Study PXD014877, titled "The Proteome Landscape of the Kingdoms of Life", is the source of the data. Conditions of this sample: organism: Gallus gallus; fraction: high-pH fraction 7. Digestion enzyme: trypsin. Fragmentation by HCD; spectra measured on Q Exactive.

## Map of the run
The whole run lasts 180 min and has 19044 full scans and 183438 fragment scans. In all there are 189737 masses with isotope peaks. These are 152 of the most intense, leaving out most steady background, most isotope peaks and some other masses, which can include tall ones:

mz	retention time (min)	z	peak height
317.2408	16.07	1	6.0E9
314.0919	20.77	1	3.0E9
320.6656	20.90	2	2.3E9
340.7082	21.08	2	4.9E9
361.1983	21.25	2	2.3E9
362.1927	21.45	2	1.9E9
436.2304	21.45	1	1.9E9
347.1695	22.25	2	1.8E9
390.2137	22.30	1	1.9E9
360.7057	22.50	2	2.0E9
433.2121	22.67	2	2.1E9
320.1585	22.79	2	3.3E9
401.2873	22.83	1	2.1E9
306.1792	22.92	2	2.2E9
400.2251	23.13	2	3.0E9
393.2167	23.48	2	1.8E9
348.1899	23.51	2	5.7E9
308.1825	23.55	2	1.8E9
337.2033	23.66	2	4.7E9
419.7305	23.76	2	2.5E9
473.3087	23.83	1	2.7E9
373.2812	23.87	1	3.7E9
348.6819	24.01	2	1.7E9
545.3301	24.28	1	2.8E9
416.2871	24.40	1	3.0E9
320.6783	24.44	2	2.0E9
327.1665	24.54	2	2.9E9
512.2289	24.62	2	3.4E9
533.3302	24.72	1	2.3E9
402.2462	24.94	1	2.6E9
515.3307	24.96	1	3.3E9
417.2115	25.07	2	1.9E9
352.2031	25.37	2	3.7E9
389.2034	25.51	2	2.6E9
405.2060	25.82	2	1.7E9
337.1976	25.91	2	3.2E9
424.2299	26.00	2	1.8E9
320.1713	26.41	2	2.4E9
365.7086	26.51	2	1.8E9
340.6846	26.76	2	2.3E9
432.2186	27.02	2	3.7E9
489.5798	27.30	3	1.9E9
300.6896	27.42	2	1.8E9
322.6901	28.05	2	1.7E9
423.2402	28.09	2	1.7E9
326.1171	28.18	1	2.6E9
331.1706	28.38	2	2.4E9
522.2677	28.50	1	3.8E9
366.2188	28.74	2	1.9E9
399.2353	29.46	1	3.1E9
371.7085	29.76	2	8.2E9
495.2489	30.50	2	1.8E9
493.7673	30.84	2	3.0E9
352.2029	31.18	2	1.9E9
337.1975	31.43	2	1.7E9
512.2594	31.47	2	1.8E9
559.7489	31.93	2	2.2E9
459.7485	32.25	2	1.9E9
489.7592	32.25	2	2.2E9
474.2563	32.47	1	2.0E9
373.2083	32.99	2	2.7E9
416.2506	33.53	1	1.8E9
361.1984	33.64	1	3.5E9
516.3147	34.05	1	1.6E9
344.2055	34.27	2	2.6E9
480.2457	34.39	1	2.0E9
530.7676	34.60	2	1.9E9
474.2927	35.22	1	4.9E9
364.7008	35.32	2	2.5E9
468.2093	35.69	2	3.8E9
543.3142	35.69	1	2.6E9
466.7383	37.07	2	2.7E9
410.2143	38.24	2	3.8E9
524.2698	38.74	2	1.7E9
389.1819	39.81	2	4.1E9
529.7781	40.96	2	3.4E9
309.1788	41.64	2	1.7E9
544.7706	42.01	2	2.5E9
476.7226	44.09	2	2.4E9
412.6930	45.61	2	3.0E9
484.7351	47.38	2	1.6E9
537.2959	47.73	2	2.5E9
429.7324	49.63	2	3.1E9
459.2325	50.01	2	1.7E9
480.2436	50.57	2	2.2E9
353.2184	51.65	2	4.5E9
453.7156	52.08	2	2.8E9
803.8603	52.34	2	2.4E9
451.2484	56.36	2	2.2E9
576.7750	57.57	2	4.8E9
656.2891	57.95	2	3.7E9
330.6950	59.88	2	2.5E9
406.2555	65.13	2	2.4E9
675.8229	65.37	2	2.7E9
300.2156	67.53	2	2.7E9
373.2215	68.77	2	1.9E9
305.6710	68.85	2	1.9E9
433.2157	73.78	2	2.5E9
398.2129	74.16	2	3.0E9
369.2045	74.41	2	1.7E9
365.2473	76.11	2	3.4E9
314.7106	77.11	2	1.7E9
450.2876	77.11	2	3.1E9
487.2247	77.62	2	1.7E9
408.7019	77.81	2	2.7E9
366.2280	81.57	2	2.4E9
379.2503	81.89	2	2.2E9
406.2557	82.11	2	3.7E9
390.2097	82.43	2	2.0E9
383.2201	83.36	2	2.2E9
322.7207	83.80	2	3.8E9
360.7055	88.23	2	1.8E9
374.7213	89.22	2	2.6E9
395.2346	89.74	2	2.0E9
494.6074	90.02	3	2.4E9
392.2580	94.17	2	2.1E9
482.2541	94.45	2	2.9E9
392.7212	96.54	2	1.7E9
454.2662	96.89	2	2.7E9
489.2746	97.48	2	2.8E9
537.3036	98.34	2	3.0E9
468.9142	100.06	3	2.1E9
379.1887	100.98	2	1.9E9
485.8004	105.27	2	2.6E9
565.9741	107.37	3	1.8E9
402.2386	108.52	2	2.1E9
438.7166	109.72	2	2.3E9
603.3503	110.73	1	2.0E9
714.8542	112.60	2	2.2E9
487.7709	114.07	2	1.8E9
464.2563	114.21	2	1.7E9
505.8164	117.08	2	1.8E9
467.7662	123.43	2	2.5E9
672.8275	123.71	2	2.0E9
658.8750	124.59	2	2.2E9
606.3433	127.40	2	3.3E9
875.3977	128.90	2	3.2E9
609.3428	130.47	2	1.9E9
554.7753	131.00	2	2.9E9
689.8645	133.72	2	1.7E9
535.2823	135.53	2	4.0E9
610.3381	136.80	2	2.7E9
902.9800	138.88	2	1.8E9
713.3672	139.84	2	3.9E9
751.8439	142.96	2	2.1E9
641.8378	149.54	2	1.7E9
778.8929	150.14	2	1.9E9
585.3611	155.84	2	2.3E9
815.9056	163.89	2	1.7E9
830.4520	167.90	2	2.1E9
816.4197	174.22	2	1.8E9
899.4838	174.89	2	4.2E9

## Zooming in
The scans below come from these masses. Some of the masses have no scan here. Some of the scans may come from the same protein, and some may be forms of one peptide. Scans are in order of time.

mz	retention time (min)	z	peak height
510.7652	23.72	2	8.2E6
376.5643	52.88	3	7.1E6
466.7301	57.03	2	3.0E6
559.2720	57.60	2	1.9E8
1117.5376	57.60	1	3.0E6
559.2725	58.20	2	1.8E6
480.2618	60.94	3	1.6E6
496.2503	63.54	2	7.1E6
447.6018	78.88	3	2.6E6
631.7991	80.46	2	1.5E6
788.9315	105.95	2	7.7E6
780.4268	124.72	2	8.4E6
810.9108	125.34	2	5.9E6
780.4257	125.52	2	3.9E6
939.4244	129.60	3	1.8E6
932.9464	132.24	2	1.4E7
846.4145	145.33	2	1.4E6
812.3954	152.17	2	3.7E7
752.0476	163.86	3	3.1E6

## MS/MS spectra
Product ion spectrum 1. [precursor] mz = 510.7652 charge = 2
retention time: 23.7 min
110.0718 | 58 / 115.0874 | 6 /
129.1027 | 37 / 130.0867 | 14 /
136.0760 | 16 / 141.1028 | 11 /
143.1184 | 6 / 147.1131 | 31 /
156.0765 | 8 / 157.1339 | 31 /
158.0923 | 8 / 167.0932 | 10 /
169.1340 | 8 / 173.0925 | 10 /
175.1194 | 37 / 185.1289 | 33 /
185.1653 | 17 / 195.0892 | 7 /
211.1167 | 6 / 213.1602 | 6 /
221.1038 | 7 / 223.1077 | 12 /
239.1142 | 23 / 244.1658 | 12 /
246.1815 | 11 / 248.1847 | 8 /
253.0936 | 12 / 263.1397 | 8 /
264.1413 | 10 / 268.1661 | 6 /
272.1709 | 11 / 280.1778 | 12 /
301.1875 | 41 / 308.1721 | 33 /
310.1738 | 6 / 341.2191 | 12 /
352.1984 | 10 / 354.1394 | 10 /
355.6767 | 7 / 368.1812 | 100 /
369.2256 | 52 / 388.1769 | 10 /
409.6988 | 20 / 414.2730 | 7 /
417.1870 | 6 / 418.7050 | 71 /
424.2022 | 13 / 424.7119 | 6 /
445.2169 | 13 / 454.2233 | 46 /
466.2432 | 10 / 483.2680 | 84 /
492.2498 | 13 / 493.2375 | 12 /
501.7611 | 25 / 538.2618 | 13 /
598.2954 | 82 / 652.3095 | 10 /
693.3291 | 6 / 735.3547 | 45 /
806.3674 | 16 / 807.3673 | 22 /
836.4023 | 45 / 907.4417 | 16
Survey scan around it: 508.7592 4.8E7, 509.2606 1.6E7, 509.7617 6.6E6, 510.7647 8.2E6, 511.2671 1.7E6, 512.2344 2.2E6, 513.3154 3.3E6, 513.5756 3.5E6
Assignments: 175.1194 y1, 272.1709 y2, 369.2256 y3, 483.2680 y4, 598.2954 y5, 735.3547 y6, 368.1812 y6^2, 836.4023 y7, 418.7050 y7^2, 907.4417 y8, 454.2233 y8^2, 185.1289 b2, 538.2618 b5, 652.3095 b6, 158.0923 y1-NH3, 352.1984 y3-NH3, 466.2432 y4-NH3, 409.6988 y7-H2O^2, 445.2169 y8-H2O^2, 268.1661 b3-H2O, 157.1339 a2, 501.7611 p-H2O^2, 173.0925 AT internal, 221.1038 TH-H2O internal, 239.1142 TH internal, 253.0936 HD internal, 354.1394 THD internal, 110.0718 imm(H)
Peptide candidates:
#1 LATHDNPPR: 0.99

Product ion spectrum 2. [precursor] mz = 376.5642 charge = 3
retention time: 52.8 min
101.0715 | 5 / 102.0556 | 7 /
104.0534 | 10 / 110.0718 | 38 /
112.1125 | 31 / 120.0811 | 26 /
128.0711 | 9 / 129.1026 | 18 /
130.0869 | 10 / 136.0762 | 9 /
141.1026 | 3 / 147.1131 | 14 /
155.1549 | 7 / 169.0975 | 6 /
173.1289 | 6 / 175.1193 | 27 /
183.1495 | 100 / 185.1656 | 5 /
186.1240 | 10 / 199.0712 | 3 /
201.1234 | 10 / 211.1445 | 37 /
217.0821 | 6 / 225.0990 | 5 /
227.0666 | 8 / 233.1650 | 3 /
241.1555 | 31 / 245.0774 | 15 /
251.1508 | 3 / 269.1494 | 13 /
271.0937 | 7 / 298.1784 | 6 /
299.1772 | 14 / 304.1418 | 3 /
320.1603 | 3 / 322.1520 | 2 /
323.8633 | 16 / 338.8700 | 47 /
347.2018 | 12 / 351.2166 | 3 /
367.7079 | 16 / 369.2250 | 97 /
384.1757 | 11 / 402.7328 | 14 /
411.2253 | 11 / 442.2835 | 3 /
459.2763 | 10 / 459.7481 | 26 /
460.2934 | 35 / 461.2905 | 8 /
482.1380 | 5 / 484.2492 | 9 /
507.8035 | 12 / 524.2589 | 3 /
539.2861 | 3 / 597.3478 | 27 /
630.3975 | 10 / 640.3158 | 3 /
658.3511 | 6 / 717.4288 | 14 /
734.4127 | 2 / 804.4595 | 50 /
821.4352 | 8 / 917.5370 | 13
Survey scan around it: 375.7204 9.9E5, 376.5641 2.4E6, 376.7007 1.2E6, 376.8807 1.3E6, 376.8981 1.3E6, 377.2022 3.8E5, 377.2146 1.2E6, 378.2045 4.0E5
Assignments: 147.1131 y1, 460.2934 y3, 630.3975 y5, 717.4288 y6, 804.4595 y7, 402.7328 y7^2, 917.5370 y8, 459.2763 y8^2, 507.8035 y9^2, 338.8700 y9^3, 211.1445 b2, 129.1026 y1-H2O, 130.0869 y1-NH3, 183.1495 a2, 298.1784 PLS internal, 101.0715 imm(Q)
Peptide candidates:
#1 IPLSSGIK[Carbamidomethyl]QK: 0.75

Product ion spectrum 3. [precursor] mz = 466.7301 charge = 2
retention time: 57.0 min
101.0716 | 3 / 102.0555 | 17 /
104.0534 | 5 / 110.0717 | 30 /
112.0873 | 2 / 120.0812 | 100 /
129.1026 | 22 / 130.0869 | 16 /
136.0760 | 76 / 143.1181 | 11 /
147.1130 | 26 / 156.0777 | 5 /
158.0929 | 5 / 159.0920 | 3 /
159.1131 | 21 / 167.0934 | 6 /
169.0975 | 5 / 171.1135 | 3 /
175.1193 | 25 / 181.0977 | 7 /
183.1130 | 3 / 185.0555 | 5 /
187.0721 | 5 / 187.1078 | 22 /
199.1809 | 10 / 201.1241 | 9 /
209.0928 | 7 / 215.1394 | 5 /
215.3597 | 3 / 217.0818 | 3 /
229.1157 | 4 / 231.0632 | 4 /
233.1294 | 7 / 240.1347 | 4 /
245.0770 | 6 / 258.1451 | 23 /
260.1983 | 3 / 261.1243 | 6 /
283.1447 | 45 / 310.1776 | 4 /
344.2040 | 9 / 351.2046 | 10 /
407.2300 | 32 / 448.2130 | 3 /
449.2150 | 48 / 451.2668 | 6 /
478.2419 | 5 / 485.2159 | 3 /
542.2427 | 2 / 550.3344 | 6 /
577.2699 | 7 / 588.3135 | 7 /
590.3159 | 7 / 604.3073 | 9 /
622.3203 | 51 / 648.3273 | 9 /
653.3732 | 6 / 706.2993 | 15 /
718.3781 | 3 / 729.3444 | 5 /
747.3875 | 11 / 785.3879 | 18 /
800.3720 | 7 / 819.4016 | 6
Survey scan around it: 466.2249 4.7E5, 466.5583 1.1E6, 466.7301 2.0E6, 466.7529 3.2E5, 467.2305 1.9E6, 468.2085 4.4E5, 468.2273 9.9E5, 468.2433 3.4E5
Assignments: 147.1130 y1, 310.1776 y2, 407.2300 y3, 622.3203 y6, 785.3879 y7, 129.1026 y1-H2O, 130.0869 y1-NH3, 604.3073 y6-H2O, 283.1447 a2, 233.1294 PY-CO internal, 261.1243 PY internal, 120.0812 imm(F), 136.0760 imm(Y)
Peptide candidates:
#1 FYGGTPYK: 0.99

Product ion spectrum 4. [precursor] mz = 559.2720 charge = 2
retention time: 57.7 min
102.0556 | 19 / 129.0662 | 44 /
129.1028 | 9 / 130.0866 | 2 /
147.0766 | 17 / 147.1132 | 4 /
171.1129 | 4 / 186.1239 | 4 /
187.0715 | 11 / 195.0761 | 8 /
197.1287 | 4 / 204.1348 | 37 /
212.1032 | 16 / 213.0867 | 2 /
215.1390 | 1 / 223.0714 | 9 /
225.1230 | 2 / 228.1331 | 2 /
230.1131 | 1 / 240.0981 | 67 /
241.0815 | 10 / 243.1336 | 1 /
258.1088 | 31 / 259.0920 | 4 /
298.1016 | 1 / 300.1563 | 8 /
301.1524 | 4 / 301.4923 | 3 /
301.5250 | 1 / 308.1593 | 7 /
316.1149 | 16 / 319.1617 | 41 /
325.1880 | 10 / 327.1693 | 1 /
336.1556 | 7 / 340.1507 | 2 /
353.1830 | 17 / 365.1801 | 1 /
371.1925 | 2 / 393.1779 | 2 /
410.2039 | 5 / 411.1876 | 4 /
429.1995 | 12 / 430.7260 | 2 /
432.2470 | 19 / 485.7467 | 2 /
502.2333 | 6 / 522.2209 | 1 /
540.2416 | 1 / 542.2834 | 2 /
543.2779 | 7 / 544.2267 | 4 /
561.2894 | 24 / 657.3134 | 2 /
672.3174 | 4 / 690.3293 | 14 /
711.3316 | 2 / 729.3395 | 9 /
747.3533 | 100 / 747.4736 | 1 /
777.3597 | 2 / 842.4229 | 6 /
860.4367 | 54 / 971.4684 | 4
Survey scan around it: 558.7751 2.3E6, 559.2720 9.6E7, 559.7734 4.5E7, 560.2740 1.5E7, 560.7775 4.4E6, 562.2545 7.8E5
Assignments: 147.1132 y1, 204.1348 y2, 319.1617 y3, 432.2470 y4, 561.2894 y5, 690.3293 y6, 747.3533 y7, 860.4367 y8, 430.7260 y8^2, 258.1088 b2, 371.1925 b3, 129.1028 y1-H2O, 130.0866 y1-NH3, 186.1239 y2-H2O, 301.1524 y3-H2O, 543.2779 y5-H2O, 672.3174 y6-H2O, 729.3395 y7-H2O, 842.4229 y8-H2O, 971.4684 y9-NH3, 485.7467 y9-H2O^2, 240.0981 b2-H2O, 241.0815 b2-NH3, 353.1830 b3-H2O, 410.2039 b4-H2O, 411.1876 b4-NH3, 102.0556 a1, 230.1131 a2, 171.1129 LG internal, 187.0715 GE internal, 215.1390 EI-CO internal, 225.1230 EI-H2O internal, 243.1336 EI internal, 259.0920 EE internal, 298.1016 GEE-H2O internal, 300.1563 LGE internal, 316.1149 GEE internal, 429.1995 LGEE internal
Peptide candidates:
#1 EQLGEEIDGK: 0.99

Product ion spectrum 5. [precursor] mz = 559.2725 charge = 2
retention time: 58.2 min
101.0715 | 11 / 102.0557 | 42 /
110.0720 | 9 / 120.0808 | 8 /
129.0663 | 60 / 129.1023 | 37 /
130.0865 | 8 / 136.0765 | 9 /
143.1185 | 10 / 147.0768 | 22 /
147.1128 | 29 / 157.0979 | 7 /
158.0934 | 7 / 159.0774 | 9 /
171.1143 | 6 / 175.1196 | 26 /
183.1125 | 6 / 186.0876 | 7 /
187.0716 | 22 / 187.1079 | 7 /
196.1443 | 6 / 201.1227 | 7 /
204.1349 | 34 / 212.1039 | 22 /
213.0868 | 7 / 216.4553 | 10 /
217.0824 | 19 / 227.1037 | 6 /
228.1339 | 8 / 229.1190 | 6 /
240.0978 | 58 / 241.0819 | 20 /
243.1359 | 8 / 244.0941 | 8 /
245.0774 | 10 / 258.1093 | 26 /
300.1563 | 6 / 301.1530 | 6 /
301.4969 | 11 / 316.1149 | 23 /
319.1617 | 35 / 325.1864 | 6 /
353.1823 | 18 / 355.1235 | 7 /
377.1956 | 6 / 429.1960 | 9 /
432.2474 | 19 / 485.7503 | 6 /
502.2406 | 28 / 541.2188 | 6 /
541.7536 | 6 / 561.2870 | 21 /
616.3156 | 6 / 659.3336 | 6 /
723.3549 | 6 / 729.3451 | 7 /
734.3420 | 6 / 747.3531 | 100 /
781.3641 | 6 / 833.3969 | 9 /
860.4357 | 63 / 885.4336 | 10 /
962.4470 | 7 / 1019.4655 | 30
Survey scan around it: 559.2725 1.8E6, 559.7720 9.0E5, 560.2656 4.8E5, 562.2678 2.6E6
The same precursor as scan 4. Recurring here: scan 4's b2, y1, y2, y3, y4, y5, y7 and y8.
Assignments: 147.1128 y1, 204.1349 y2, 319.1617 y3, 432.2474 y4, 561.2870 y5, 747.3531 y7, 860.4357 y8, 258.1093 b2, 129.1023 y1-H2O, 130.0865 y1-NH3, 187.1079 y2-NH3, 301.1530 y3-H2O, 729.3451 y7-H2O, 485.7503 y9-H2O^2, 240.0978 b2-H2O, 241.0819 b2-NH3, 353.1823 b3-H2O, 102.0557 a1, 143.1185 LG-CO internal, 159.0774 GE-CO internal, 171.1143 LG internal, 187.0716 GE internal, 201.1227 ID-CO internal, 229.1190 ID internal, 243.1359 EI internal, 300.1563 LGE internal, 316.1149 GEE internal, 429.1960 LGEE internal, 101.0715 imm(Q)
Peptide candidates:
#1 EQLGEEIDGK: 0.99

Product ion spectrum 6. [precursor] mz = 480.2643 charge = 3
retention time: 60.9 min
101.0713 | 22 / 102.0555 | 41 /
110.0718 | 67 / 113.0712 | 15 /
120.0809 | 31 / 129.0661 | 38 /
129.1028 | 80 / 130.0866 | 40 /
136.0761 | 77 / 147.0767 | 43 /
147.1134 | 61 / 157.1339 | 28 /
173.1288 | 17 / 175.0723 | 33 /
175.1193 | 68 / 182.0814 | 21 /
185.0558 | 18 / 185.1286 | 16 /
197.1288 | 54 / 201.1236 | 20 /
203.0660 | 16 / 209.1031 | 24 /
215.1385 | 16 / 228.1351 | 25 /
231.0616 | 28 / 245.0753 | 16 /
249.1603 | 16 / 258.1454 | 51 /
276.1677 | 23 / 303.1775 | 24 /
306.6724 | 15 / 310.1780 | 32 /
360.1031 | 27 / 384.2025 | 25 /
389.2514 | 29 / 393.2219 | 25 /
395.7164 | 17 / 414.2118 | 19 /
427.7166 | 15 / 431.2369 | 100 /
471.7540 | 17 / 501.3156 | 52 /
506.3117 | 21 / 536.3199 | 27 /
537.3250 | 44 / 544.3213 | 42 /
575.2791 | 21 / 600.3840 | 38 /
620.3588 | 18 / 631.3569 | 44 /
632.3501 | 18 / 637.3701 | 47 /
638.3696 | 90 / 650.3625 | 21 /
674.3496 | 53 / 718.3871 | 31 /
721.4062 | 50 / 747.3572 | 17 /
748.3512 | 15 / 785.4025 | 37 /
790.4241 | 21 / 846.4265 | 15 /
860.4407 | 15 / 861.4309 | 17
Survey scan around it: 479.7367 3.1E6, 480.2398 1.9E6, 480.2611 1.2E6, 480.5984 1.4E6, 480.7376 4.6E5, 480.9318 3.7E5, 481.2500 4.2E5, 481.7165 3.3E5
Assignments: 175.1193 y1, 303.1775 y2, 431.2369 y3, 544.3213 y4, 631.3569 y5, 718.3871 y6, 185.1286 b2, 393.2219 b4, 506.3117 b5, 650.3625 b7, 721.4062 b8, 414.2118 y3-NH3, 632.3501 b7-H2O, 790.4241 b9-H2O, 395.7164 b9-H2O^2, 157.1339 a2, 258.1454 ISG internal, 101.0713 imm(Q), 110.0718 imm(H)
Peptide candidates:
#1 ALAHISGASSIQQR: 0.99

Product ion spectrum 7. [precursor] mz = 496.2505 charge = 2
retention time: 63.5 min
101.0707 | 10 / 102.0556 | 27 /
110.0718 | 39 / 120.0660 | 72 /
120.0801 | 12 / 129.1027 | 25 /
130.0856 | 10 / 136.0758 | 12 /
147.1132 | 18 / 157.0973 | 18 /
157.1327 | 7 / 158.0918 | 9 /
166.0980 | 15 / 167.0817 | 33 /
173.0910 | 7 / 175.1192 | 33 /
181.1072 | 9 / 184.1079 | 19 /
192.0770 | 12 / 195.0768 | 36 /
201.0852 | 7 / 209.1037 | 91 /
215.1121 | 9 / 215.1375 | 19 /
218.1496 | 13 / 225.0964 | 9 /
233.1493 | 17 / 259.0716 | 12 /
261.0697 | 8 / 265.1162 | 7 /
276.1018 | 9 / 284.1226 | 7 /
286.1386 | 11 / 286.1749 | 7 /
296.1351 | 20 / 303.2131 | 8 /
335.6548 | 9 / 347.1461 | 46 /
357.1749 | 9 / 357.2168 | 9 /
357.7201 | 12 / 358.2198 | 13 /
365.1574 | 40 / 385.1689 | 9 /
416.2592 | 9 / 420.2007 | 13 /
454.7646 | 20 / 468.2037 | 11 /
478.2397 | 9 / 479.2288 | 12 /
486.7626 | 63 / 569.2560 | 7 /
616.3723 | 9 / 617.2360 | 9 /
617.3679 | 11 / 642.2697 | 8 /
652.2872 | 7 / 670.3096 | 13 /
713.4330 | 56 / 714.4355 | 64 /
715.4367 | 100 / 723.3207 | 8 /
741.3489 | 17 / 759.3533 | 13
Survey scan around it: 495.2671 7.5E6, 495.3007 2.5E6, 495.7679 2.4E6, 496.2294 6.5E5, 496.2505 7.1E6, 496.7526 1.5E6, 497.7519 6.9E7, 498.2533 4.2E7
Assignments: 120.0660 y1, 233.1493 y2, 157.0973 b2, 286.1386 b3, 357.1749 b4, 759.3533 b8, 102.0556 y1-H2O, 215.1375 y2-H2O, 286.1749 y3-H2O, 569.2560 b6-H2O, 670.3096 b7-H2O, 741.3489 b8-H2O, 129.1027 a2
Peptide candidates:
#1 VGEATETALT: 0.99

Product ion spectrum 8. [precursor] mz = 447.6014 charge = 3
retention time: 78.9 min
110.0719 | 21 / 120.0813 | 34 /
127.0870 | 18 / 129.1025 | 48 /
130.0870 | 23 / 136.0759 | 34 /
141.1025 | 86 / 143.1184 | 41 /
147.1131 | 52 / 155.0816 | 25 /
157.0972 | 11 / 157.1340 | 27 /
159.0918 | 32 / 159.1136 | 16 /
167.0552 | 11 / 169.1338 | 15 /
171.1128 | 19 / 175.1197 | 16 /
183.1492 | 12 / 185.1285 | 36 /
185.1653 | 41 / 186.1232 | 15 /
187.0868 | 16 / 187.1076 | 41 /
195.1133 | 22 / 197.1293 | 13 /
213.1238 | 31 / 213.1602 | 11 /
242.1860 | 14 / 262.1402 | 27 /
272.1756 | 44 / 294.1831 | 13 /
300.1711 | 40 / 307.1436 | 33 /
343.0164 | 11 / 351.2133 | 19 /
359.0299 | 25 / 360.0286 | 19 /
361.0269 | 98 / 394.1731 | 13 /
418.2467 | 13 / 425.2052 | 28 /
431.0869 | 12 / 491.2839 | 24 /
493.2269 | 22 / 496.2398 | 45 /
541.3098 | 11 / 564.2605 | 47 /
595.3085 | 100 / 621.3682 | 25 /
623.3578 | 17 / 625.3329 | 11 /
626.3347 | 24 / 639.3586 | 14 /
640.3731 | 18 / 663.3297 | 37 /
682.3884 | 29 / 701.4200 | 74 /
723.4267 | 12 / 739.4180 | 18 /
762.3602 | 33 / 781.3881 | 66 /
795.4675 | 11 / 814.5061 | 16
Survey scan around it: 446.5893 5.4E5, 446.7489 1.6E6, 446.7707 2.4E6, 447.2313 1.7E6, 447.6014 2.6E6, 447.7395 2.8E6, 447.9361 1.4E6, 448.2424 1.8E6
Assignments: 147.1131 y1, 159.1136 y3^2, 491.2839 y5, 701.4200 y7, 351.2133 y7^2, 814.5061 y8, 621.3682 y12^2, 157.0972 b2, 640.3731 b6, 541.3098 b11^2, 130.0870 y1-NH3, 242.1860 y2-H2O, 623.3578 b6-NH3, 129.1025 a2
Peptide candidates:
#1 VGNAK[Carbamidomethyl]IPLSSGIK: 0.70

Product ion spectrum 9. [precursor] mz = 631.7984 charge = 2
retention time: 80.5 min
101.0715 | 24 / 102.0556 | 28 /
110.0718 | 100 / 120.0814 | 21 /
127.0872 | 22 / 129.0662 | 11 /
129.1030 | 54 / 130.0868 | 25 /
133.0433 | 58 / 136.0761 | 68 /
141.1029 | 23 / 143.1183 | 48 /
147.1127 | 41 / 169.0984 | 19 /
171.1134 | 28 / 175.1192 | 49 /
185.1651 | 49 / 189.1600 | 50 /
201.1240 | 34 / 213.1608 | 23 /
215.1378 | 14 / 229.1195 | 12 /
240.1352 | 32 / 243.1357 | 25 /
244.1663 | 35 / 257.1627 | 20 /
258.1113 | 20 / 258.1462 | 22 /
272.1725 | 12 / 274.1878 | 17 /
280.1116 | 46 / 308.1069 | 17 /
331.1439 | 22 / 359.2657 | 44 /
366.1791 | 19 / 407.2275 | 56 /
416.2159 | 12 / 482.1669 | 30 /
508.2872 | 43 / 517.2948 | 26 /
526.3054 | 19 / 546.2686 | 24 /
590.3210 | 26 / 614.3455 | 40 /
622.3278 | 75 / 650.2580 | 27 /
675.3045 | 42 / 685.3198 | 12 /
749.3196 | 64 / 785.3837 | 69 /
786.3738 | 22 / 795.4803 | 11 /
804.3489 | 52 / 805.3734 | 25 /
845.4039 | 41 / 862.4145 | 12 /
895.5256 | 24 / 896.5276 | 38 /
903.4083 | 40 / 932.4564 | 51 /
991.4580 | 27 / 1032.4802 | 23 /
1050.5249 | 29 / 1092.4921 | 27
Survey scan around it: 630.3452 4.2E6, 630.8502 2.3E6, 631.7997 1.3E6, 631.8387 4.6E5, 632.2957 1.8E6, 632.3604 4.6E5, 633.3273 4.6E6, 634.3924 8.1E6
Compared with scan 3, this peptide measures about 330.14 Da heavier. The peaks in common include scan 3's y1, y3, y6 and y7.
Assignments: 147.1127 y1, 407.2275 y3, 622.3278 y6, 785.3837 y7, 932.4564 y8, 1092.4921 y9, 171.1134 b2, 331.1439 b3, 129.1030 y1-H2O, 130.0868 y1-NH3, 143.1183 a2, 120.0814 imm(F), 133.0433 imm(C(cam)), 136.0761 imm(Y)
Peptide candidates:
#1 VAC[Carbamidomethyl]FYGGTPYK: 0.99

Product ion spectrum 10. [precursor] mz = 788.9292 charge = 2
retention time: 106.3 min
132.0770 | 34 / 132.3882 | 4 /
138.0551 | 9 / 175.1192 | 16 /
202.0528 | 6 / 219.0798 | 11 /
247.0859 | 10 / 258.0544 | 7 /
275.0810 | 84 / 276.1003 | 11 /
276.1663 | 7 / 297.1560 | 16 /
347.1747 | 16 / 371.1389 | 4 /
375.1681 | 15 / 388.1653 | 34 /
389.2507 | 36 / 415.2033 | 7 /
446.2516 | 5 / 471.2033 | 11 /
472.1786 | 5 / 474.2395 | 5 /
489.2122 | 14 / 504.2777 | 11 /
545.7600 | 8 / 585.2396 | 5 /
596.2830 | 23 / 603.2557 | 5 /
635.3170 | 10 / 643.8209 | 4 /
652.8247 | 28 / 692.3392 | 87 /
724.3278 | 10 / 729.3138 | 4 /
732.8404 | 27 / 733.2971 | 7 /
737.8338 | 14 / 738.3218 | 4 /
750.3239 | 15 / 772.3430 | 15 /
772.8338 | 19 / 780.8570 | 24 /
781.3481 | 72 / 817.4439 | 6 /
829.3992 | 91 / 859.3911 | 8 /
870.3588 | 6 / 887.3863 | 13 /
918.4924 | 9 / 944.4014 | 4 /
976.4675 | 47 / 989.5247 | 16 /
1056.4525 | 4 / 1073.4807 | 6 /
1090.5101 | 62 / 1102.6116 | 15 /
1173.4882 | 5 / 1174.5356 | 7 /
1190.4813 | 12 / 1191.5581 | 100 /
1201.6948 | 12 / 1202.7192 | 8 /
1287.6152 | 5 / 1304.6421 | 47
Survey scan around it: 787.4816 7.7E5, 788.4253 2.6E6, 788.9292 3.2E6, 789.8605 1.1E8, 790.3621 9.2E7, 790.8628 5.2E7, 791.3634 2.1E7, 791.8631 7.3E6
Assignments: 817.4439 y8, 918.4924 y9, 989.5247 y10, 1102.6116 y11, 1201.6948 y12, 219.0798 b2, 276.1003 b3, 375.1681 b4, 474.2395 b5, 347.1747 a4
Peptide candidates:
#1 AM[Oxidation]GVVIATGVNTEIGK via the M+1 peak: 0.80

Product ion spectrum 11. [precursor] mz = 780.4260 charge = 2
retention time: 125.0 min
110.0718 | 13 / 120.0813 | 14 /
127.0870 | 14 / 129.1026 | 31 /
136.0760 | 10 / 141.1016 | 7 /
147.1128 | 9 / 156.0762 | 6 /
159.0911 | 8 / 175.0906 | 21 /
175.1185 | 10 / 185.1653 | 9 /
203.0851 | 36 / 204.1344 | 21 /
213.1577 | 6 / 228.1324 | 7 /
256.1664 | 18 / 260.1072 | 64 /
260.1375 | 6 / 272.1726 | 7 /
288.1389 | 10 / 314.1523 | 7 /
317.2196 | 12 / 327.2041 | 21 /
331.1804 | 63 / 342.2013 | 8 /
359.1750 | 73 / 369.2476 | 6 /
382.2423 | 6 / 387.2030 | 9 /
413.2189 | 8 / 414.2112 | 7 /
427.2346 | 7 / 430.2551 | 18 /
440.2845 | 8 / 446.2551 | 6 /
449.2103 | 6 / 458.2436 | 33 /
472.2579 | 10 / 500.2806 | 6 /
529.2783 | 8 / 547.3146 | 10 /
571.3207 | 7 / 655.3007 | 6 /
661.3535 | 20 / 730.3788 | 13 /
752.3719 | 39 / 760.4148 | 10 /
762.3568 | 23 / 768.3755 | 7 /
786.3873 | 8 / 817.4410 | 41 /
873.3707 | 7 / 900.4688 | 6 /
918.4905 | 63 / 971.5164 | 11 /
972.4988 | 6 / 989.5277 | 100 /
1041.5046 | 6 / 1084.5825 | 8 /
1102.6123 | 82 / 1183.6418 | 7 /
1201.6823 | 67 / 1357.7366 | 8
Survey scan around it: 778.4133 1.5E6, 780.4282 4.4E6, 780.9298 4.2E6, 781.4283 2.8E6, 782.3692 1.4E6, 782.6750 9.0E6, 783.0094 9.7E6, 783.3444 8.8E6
Assignments: 147.1128 y1, 204.1344 y2, 317.2196 y3, 547.3146 y5, 661.3535 y6, 760.4148 y7, 817.4410 y8, 918.4905 y9, 989.5277 y10, 1102.6123 y11, 1201.6823 y12, 203.0851 b2, 260.1072 b3, 359.1750 b4, 458.2436 b5, 129.1026 y1-H2O, 971.5164 y10-H2O, 972.4988 y10-NH3, 175.0906 a2, 331.1804 a4, 185.1653 VI-CO internal, 213.1577 VI internal, 256.1664 GVV internal, 288.1389 MGV internal, 369.2476 GVVI internal
Peptide candidates:
#1 AMGVVIATGVNTEIGK: 0.99

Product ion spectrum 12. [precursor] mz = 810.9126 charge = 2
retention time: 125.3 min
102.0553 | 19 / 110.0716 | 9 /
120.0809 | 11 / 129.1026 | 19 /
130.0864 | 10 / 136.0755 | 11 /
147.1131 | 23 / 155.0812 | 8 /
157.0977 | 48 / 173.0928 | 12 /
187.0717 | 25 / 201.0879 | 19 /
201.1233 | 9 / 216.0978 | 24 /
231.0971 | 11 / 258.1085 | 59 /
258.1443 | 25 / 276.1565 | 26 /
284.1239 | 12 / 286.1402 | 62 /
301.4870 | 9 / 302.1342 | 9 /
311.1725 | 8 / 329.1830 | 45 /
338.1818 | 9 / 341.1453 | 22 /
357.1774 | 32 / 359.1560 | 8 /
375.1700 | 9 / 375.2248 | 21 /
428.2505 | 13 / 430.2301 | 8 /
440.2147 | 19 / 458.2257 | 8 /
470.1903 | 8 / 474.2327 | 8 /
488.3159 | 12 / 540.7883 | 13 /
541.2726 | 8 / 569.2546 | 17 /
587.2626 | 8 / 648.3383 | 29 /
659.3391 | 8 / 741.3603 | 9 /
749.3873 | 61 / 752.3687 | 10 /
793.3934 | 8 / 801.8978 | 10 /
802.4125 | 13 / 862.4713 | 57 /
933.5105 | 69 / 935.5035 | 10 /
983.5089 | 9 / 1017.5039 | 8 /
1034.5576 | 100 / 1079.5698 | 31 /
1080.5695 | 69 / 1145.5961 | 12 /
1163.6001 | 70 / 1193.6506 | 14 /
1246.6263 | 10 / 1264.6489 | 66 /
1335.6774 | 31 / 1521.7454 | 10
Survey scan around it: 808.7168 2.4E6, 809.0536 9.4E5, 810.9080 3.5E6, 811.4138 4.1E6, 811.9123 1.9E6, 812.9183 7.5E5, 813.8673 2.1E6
Against scan 7, the neutral mass is about 629.32 Da heavier. Shared peaks include that scan's b2, b3 and b4. Shifted by that mass: that scan's y1 to 749.3873 (y6 here), y2 to 862.4713 (y7 here).
Assignments: 147.1131 y1, 276.1565 y2, 375.2248 y3, 648.3383 y5, 749.3873 y6, 862.4713 y7, 933.5105 y8, 1034.5576 y9, 1163.6001 y10, 1264.6489 y11, 1335.6774 y12, 1521.7454 y14, 157.0977 b2, 286.1402 b3, 357.1774 b4, 458.2257 b5, 587.2626 b6, 130.0864 y1-NH3, 1145.5961 y10-H2O, 1246.6263 y11-H2O, 659.3391 y12-H2O^2, 752.3687 y14-H2O^2, 440.2147 b5-H2O, 569.2546 b6-H2O, 129.1026 a2, 258.1443 a3, 329.1830 a4, 430.2301 a5, 155.0812 AT-H2O internal, 173.0928 AT internal, 187.0717 GE internal, 201.0879 EA internal, 231.0971 TE internal, 258.1085 GEA internal, 284.1239 EAT-H2O internal, 302.1342 EAT internal, 359.1560 GEAT internal, 375.1700 LTC[Carbamidomethyl] internal, 102.0553 imm(E)
Peptide candidates:
#1 VGEATETALTC[Carbamidomethyl]LVEK: 0.99

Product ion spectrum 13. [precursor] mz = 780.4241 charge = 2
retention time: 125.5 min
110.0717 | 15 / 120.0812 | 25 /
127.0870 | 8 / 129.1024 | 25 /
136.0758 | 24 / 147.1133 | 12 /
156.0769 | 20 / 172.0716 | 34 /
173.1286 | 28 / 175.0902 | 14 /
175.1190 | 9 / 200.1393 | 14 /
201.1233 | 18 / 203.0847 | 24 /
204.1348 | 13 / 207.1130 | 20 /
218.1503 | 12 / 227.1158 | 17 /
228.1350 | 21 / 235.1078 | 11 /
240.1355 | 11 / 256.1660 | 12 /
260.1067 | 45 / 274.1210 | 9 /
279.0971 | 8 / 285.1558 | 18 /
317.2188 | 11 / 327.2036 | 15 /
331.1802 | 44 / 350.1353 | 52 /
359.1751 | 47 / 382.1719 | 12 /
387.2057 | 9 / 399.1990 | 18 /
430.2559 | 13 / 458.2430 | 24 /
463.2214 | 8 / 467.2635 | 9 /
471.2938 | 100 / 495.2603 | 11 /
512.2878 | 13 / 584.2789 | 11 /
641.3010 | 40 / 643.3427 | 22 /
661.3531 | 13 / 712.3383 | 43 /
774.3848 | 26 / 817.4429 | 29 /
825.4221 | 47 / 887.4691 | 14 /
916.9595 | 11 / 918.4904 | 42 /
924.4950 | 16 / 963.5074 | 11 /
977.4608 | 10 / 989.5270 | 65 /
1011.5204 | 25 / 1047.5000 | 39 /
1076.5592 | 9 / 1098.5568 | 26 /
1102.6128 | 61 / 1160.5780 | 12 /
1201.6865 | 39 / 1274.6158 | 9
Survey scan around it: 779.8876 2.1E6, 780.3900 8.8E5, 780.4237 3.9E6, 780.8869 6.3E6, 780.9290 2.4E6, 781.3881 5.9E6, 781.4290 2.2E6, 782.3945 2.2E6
Same precursor as scan 11. Recurring here: scan 11's y2, y3, y6, y8, y9, y10, y11 and y12.
Assignments: 147.1133 y1, 204.1348 y2, 317.2188 y3, 661.3531 y6, 817.4429 y8, 918.4904 y9, 989.5270 y10, 1102.6128 y11, 1201.6865 y12, 203.0847 b2, 260.1067 b3, 359.1751 b4, 458.2430 b5, 129.1024 y1-H2O, 643.3427 y6-H2O, 175.0902 a2, 331.1802 a4, 256.1660 GVV internal, 387.2057 MGVV internal
Peptide candidates:
#1 AMGVVIATGVNTEIGK: 0.99

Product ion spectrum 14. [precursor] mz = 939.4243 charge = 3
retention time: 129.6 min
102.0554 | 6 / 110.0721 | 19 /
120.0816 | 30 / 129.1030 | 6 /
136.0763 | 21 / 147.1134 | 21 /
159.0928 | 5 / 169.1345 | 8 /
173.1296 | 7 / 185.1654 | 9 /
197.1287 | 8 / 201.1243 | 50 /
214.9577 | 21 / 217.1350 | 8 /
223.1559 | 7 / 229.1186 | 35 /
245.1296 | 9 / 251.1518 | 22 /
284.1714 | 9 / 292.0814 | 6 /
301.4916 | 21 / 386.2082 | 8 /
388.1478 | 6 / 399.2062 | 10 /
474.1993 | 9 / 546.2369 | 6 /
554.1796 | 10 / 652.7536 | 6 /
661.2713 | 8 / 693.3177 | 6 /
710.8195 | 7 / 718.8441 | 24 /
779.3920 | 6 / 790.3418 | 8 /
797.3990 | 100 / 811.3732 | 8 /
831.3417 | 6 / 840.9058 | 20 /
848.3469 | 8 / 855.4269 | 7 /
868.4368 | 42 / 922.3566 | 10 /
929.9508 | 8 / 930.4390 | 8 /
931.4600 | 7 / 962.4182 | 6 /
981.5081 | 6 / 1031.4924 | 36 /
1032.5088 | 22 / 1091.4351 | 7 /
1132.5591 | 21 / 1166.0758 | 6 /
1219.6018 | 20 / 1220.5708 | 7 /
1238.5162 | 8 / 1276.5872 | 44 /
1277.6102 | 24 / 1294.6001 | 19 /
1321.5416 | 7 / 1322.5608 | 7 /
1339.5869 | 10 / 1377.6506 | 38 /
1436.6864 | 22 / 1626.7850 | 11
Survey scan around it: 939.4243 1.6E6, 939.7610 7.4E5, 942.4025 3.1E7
Assignments: 147.1134 y1, 284.1714 y2, 797.3990 y7, 399.2062 y7^2, 868.4368 y8, 1031.4924 y9, 1132.5591 y10, 1219.6018 y11, 1276.5872 y12, 1377.6506 y13, 229.1186 b2, 848.3469 b8, 1091.4351 b10, 1238.5162 b11, 129.1030 y1-H2O, 779.3920 y7-H2O, 1032.5088 y19-NH3^2, 1321.5416 b12-H2O, 201.1243 a2, 102.0554 imm(E), 110.0721 imm(H), 120.0816 imm(F), 136.0763 imm(Y)
Peptide candidates:
#1 VEGDSC[Carbamidomethyl]SLNEFTVTGSTYAPMGEVHK via the M+1 peak: 0.99

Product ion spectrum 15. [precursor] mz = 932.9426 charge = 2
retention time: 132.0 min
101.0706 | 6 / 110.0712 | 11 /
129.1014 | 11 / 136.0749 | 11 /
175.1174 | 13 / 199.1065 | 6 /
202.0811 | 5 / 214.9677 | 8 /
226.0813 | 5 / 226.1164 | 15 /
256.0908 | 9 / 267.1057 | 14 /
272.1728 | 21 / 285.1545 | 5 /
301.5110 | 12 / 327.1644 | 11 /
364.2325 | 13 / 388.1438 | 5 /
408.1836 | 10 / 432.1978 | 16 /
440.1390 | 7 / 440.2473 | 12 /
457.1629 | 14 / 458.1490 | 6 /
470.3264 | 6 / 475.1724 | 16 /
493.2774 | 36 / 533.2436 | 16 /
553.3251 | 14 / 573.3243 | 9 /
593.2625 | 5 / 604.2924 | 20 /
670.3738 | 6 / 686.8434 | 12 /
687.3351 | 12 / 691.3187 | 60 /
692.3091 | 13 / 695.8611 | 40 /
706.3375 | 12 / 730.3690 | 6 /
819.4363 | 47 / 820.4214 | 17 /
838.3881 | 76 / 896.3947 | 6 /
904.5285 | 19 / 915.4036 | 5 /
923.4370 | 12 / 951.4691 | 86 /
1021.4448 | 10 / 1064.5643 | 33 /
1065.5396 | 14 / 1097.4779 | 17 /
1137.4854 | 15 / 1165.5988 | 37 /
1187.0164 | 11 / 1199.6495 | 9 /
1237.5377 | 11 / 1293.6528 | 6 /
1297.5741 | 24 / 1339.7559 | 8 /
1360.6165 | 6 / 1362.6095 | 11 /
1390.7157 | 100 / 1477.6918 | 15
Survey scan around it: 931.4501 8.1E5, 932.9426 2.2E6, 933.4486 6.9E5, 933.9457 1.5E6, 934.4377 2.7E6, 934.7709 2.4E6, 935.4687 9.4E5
Assignments: 175.1174 y1, 272.1728 y2, 432.1978 y3, 533.2436 y4, 604.2924 y5, 691.3187 y6, 838.3881 y7, 951.4691 y8, 1064.5643 y9, 1165.5988 y10, 1293.6528 y11, 1390.7157 y12, 695.8611 y12^2, 388.1438 b4, 475.1724 b5, 686.8434 y12-H2O^2, 687.3351 y12-NH3^2, 730.3690 y13-H2O^2, 256.0908 b3-H2O, 457.1629 b5-H2O, 458.1490 b5-NH3, 896.3947 b9-H2O, 202.0811 NS internal, 226.1164 PQ internal, 327.1644 PQT internal, 440.2473 PQTL internal, 101.0706 imm(Q)
Peptide candidates:
#1 GSENSPQTLLFSATC[Carbamidomethyl]PR: 0.99

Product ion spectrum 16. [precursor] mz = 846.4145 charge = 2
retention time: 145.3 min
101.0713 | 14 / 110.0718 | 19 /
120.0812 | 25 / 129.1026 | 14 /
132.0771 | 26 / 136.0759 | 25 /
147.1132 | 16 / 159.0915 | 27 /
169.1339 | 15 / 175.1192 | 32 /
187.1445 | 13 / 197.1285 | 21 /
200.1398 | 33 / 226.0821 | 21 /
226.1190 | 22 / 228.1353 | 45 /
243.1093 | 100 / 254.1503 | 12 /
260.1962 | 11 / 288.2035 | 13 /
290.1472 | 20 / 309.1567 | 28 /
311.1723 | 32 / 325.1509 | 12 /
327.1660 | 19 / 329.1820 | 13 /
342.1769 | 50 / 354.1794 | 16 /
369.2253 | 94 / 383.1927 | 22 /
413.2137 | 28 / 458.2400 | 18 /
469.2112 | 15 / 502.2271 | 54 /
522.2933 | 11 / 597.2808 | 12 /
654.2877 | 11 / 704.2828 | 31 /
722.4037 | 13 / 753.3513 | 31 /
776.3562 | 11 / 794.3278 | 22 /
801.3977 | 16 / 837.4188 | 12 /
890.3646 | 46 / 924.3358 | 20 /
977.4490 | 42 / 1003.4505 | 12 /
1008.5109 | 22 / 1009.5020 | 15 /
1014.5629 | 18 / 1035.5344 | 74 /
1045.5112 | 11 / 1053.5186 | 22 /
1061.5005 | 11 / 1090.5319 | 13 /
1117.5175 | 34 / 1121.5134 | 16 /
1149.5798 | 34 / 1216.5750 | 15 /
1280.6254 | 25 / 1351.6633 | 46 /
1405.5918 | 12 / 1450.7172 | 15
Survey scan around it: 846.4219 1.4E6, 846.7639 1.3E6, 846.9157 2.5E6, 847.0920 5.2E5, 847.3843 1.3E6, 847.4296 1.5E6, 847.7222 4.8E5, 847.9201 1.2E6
Assignments: 175.1192 y1, 369.2253 y3, 801.3977 y7, 1117.5175 y10, 1216.5750 y11, 228.1353 b2, 329.1820 b3, 1053.5186 y10-CH4SO, 311.1723 b3-H2O, 458.2400 b4-H2O, 200.1398 a2, 837.4188 p-H2O^2, 120.0812 imm(F)
Peptide candidates:
#1 NLTFVGC[Carbamidomethyl]VGM[Oxidation]LDPPR: 0.99

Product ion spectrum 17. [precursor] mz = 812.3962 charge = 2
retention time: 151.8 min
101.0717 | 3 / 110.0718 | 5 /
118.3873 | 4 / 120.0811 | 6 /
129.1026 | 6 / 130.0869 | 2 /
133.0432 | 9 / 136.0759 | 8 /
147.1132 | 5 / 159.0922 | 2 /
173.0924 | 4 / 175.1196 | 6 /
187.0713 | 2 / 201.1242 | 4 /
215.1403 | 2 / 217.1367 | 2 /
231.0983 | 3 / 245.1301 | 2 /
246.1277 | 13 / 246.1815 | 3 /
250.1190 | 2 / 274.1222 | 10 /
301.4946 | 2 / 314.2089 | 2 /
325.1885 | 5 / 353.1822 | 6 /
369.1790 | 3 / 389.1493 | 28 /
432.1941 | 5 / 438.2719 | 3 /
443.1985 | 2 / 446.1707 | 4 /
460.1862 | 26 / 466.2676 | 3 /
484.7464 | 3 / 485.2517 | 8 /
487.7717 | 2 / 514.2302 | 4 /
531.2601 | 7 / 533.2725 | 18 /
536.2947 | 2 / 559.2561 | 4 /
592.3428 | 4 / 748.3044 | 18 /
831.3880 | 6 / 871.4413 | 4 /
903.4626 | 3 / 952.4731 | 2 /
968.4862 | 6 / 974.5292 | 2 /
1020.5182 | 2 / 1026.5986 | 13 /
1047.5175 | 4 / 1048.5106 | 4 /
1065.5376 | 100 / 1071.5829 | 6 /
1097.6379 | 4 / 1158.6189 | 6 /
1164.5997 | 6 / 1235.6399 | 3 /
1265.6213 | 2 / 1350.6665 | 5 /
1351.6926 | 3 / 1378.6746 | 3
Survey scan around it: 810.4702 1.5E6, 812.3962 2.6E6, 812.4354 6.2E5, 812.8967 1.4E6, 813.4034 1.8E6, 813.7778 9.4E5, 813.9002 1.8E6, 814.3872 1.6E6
Assignments: 175.1196 y1, 485.2517 y3, 968.4862 y8, 484.7464 y8^2, 1065.5376 y9, 533.2725 y9^2, 1164.5997 y10, 1235.6399 y11, 1350.6665 y12, 274.1222 b2, 389.1493 b3, 460.1862 b4, 559.2561 b5, 1047.5175 y9-H2O, 1048.5106 y9-NH3, 133.0432 a1, 246.1277 a2, 432.1941 a4, 531.2601 a5, 187.0713 DA internal, 353.1822 PPSA internal, 466.2676 PPSAI internal, 120.0811 imm(F), 136.0759 imm(Y)
Peptide candidates:
#1 C[Carbamidomethyl]LDAVPPSAIDYFR: 0.99

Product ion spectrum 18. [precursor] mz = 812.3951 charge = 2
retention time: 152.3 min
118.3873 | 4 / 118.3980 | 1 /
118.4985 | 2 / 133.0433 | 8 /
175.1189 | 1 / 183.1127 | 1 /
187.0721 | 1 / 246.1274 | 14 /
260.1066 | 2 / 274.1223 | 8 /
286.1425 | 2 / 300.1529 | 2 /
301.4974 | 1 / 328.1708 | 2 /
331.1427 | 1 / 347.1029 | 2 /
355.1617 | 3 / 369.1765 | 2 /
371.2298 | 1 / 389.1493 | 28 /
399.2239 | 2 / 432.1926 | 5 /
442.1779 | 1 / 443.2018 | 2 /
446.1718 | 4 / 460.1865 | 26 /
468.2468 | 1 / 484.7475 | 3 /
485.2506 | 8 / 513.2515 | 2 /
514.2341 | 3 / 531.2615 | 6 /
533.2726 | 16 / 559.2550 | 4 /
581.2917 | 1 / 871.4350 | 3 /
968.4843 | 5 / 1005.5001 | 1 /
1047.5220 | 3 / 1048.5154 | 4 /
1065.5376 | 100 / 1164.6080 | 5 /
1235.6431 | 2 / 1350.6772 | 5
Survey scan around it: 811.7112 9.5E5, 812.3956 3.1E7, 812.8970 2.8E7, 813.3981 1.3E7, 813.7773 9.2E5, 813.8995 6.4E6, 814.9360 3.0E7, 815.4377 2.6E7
Same precursor as scan 17. Shared peaks include that scan's y3, y8, y8^2, y9, y9^2, y10, y11 and y12.
Assignments: 175.1189 y1, 485.2506 y3, 871.4350 y7, 968.4843 y8, 484.7475 y8^2, 1065.5376 y9, 533.2726 y9^2, 1164.6080 y10, 1235.6431 y11, 1350.6772 y12, 274.1223 b2, 389.1493 b3, 460.1865 b4, 559.2550 b5, 1047.5220 y9-H2O, 1048.5154 y9-NH3, 442.1779 b4-H2O, 133.0433 a1, 246.1274 a2, 432.1926 a4, 531.2615 a5, 187.0721 DA internal, 286.1425 DAV internal, 399.2239 LDAV internal, 581.2917 PPSAID internal
Peptide candidates:
#1 C[Carbamidomethyl]LDAVPPSAIDYFR: 0.99

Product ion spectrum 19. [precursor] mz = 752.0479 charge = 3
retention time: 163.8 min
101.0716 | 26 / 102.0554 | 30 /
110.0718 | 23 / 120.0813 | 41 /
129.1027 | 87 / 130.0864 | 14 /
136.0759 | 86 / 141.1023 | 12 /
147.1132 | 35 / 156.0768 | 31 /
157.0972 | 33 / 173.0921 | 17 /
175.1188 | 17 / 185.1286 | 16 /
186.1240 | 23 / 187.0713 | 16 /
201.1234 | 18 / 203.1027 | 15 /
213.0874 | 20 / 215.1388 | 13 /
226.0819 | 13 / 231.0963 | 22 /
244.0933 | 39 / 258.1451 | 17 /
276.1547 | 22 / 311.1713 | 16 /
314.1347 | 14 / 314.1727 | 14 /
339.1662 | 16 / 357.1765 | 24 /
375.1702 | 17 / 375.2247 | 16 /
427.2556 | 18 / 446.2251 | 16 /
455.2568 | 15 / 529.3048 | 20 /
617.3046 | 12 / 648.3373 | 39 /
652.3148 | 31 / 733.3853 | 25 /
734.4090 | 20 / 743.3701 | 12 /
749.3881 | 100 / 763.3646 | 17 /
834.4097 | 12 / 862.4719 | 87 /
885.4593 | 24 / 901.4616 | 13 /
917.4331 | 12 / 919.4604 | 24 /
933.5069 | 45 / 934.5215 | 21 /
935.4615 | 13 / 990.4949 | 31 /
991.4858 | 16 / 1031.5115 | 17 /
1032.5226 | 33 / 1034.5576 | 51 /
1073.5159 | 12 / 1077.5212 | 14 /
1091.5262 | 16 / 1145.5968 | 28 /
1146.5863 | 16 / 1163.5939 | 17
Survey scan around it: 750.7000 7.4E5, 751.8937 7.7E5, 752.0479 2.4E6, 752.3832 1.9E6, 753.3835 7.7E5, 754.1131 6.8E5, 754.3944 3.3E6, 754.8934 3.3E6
Against scan 12, this peptide measures about 633.31 Da heavier. Shared peaks include that scan's y2, y3, y5, y6, y7, y8, y9 and y10. Shifted by that mass: scan 12's b3 to 919.4604 (b8 here), b4 to 990.4949 (b9 here), b5 to 1091.5262 (b10 here).
Assignments: 147.1132 y1, 276.1547 y2, 375.2247 y3, 648.3373 y5, 749.3881 y6, 862.4719 y7, 933.5069 y8, 1034.5576 y9, 1163.5939 y10, 157.0972 b2, 733.3853 b6, 919.4604 b8, 990.4949 b9, 1091.5262 b10, 130.0864 y1-NH3, 258.1451 y2-H2O, 1145.5968 y10-H2O, 1146.5863 y10-NH3, 1073.5159 b10-H2O, 652.3148 b12-H2O^2, 129.1027 a2, 173.0921 AT internal, 185.1286 AL internal, 187.0713 GE internal, 203.1027 TE-CO internal, 213.0874 TE-H2O internal, 215.1388 LT internal, 231.0963 TE internal, 357.1765 VGEA internal, 375.1702 LTC[Carbamidomethyl] internal, 102.0554 imm(E), 136.0759 imm(Y)
Peptide candidates:
#1 GVYEK[Carbamidomethyl]VGEATETALTC[Carbamidomethyl]LVEK: 0.60
#2 GVYE[Carbamidomethyl]KVGEATETALTC[Carbamidomethyl]LVEK: 0.05
#3 GVYEKVGE[Carbamidomethyl]ATETALTC[Carbamidomethyl]LVEK: 0.05
These differ only in where the modification sits.

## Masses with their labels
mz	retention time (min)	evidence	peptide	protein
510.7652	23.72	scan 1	LATHDNPPR	ATP2A2
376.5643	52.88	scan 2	IPLSSGIK[Carbamidomethyl]QK (uncertain)	ATP2A2, if the peptide is right
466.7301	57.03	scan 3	FYGGTPYK	Nucleolar RNA helicase 2 (A0A8V0ZTR5)
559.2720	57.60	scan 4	EQLGEEIDGK	Nucleolar RNA helicase 2 (A0A8V0ZTR5)
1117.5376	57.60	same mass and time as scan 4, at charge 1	EQLGEEIDGK	Nucleolar RNA helicase 2 (A0A8V0ZTR5)
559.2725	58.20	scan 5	EQLGEEIDGK	Nucleolar RNA helicase 2 (A0A8V0ZTR5)
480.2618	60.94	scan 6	ALAHISGASSIQQR	Nucleolar RNA helicase 2 (A0A8V0ZTR5)
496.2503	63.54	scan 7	VGEATETALT	ATP2A2 (or a close relative)
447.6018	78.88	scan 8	VGNAK[Carbamidomethyl]IPLSSGIK (uncertain)	ATP2A2, if the peptide is right
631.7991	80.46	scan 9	VAC[Carbamidomethyl]FYGGTPYK	Nucleolar RNA helicase 2 (A0A8V0ZTR5)
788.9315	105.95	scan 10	AM[Oxidation]GVVIATGVNTEIGK via the M+1 peak (uncertain)	ATP2A2, if the peptide is right
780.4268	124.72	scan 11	AMGVVIATGVNTEIGK	ATP2A2
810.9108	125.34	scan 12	VGEATETALTC[Carbamidomethyl]LVEK	ATP2A2 (or a close relative)
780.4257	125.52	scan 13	AMGVVIATGVNTEIGK	ATP2A2
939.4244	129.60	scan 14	VEGDSC[Carbamidomethyl]SLNEFTVTGSTYAPMGEVHK via the M+1 peak	ATP2A2
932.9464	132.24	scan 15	GSENSPQTLLFSATC[Carbamidomethyl]PR	Nucleolar RNA helicase 2 (A0A8V0ZTR5)
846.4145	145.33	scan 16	NLTFVGC[Carbamidomethyl]VGM[Oxidation]LDPPR	ATP2A2 (or a close relative)
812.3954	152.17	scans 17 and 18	C[Carbamidomethyl]LDAVPPSAIDYFR	Nucleolar RNA helicase 2 (A0A8V0ZTR5)
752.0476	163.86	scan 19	GVYEK[Carbamidomethyl]VGEATETALTC[Carbamidomethyl]LVEK (uncertain)	ATP2A2 (or a close relative), if the peptide is right

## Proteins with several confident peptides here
- Scans 1, 7, 11, 12, 13, 14 and 16: 6 peptides of Sarcoplasmic/endoplasmic reticulum calcium ATPase 2 (ATP2A2, Q03669). These scans cover residues 219-234, 372-397, 437-451, 563-571 and 589-603 of its 1041 residues. 3 of the peptides could also come from a close relative. Scans 2, 8, 10 and 19 may belong here too.
- Scans 3, 4, 5, 6, 9, 15, 17 and 18: 6 peptides of Nucleolar RNA helicase 2 (LOC423693, A0A8V0ZTR5). These scans cover residues 224-234, 299-315, 517-530, 549-562 and 594-603 of its 686 residues.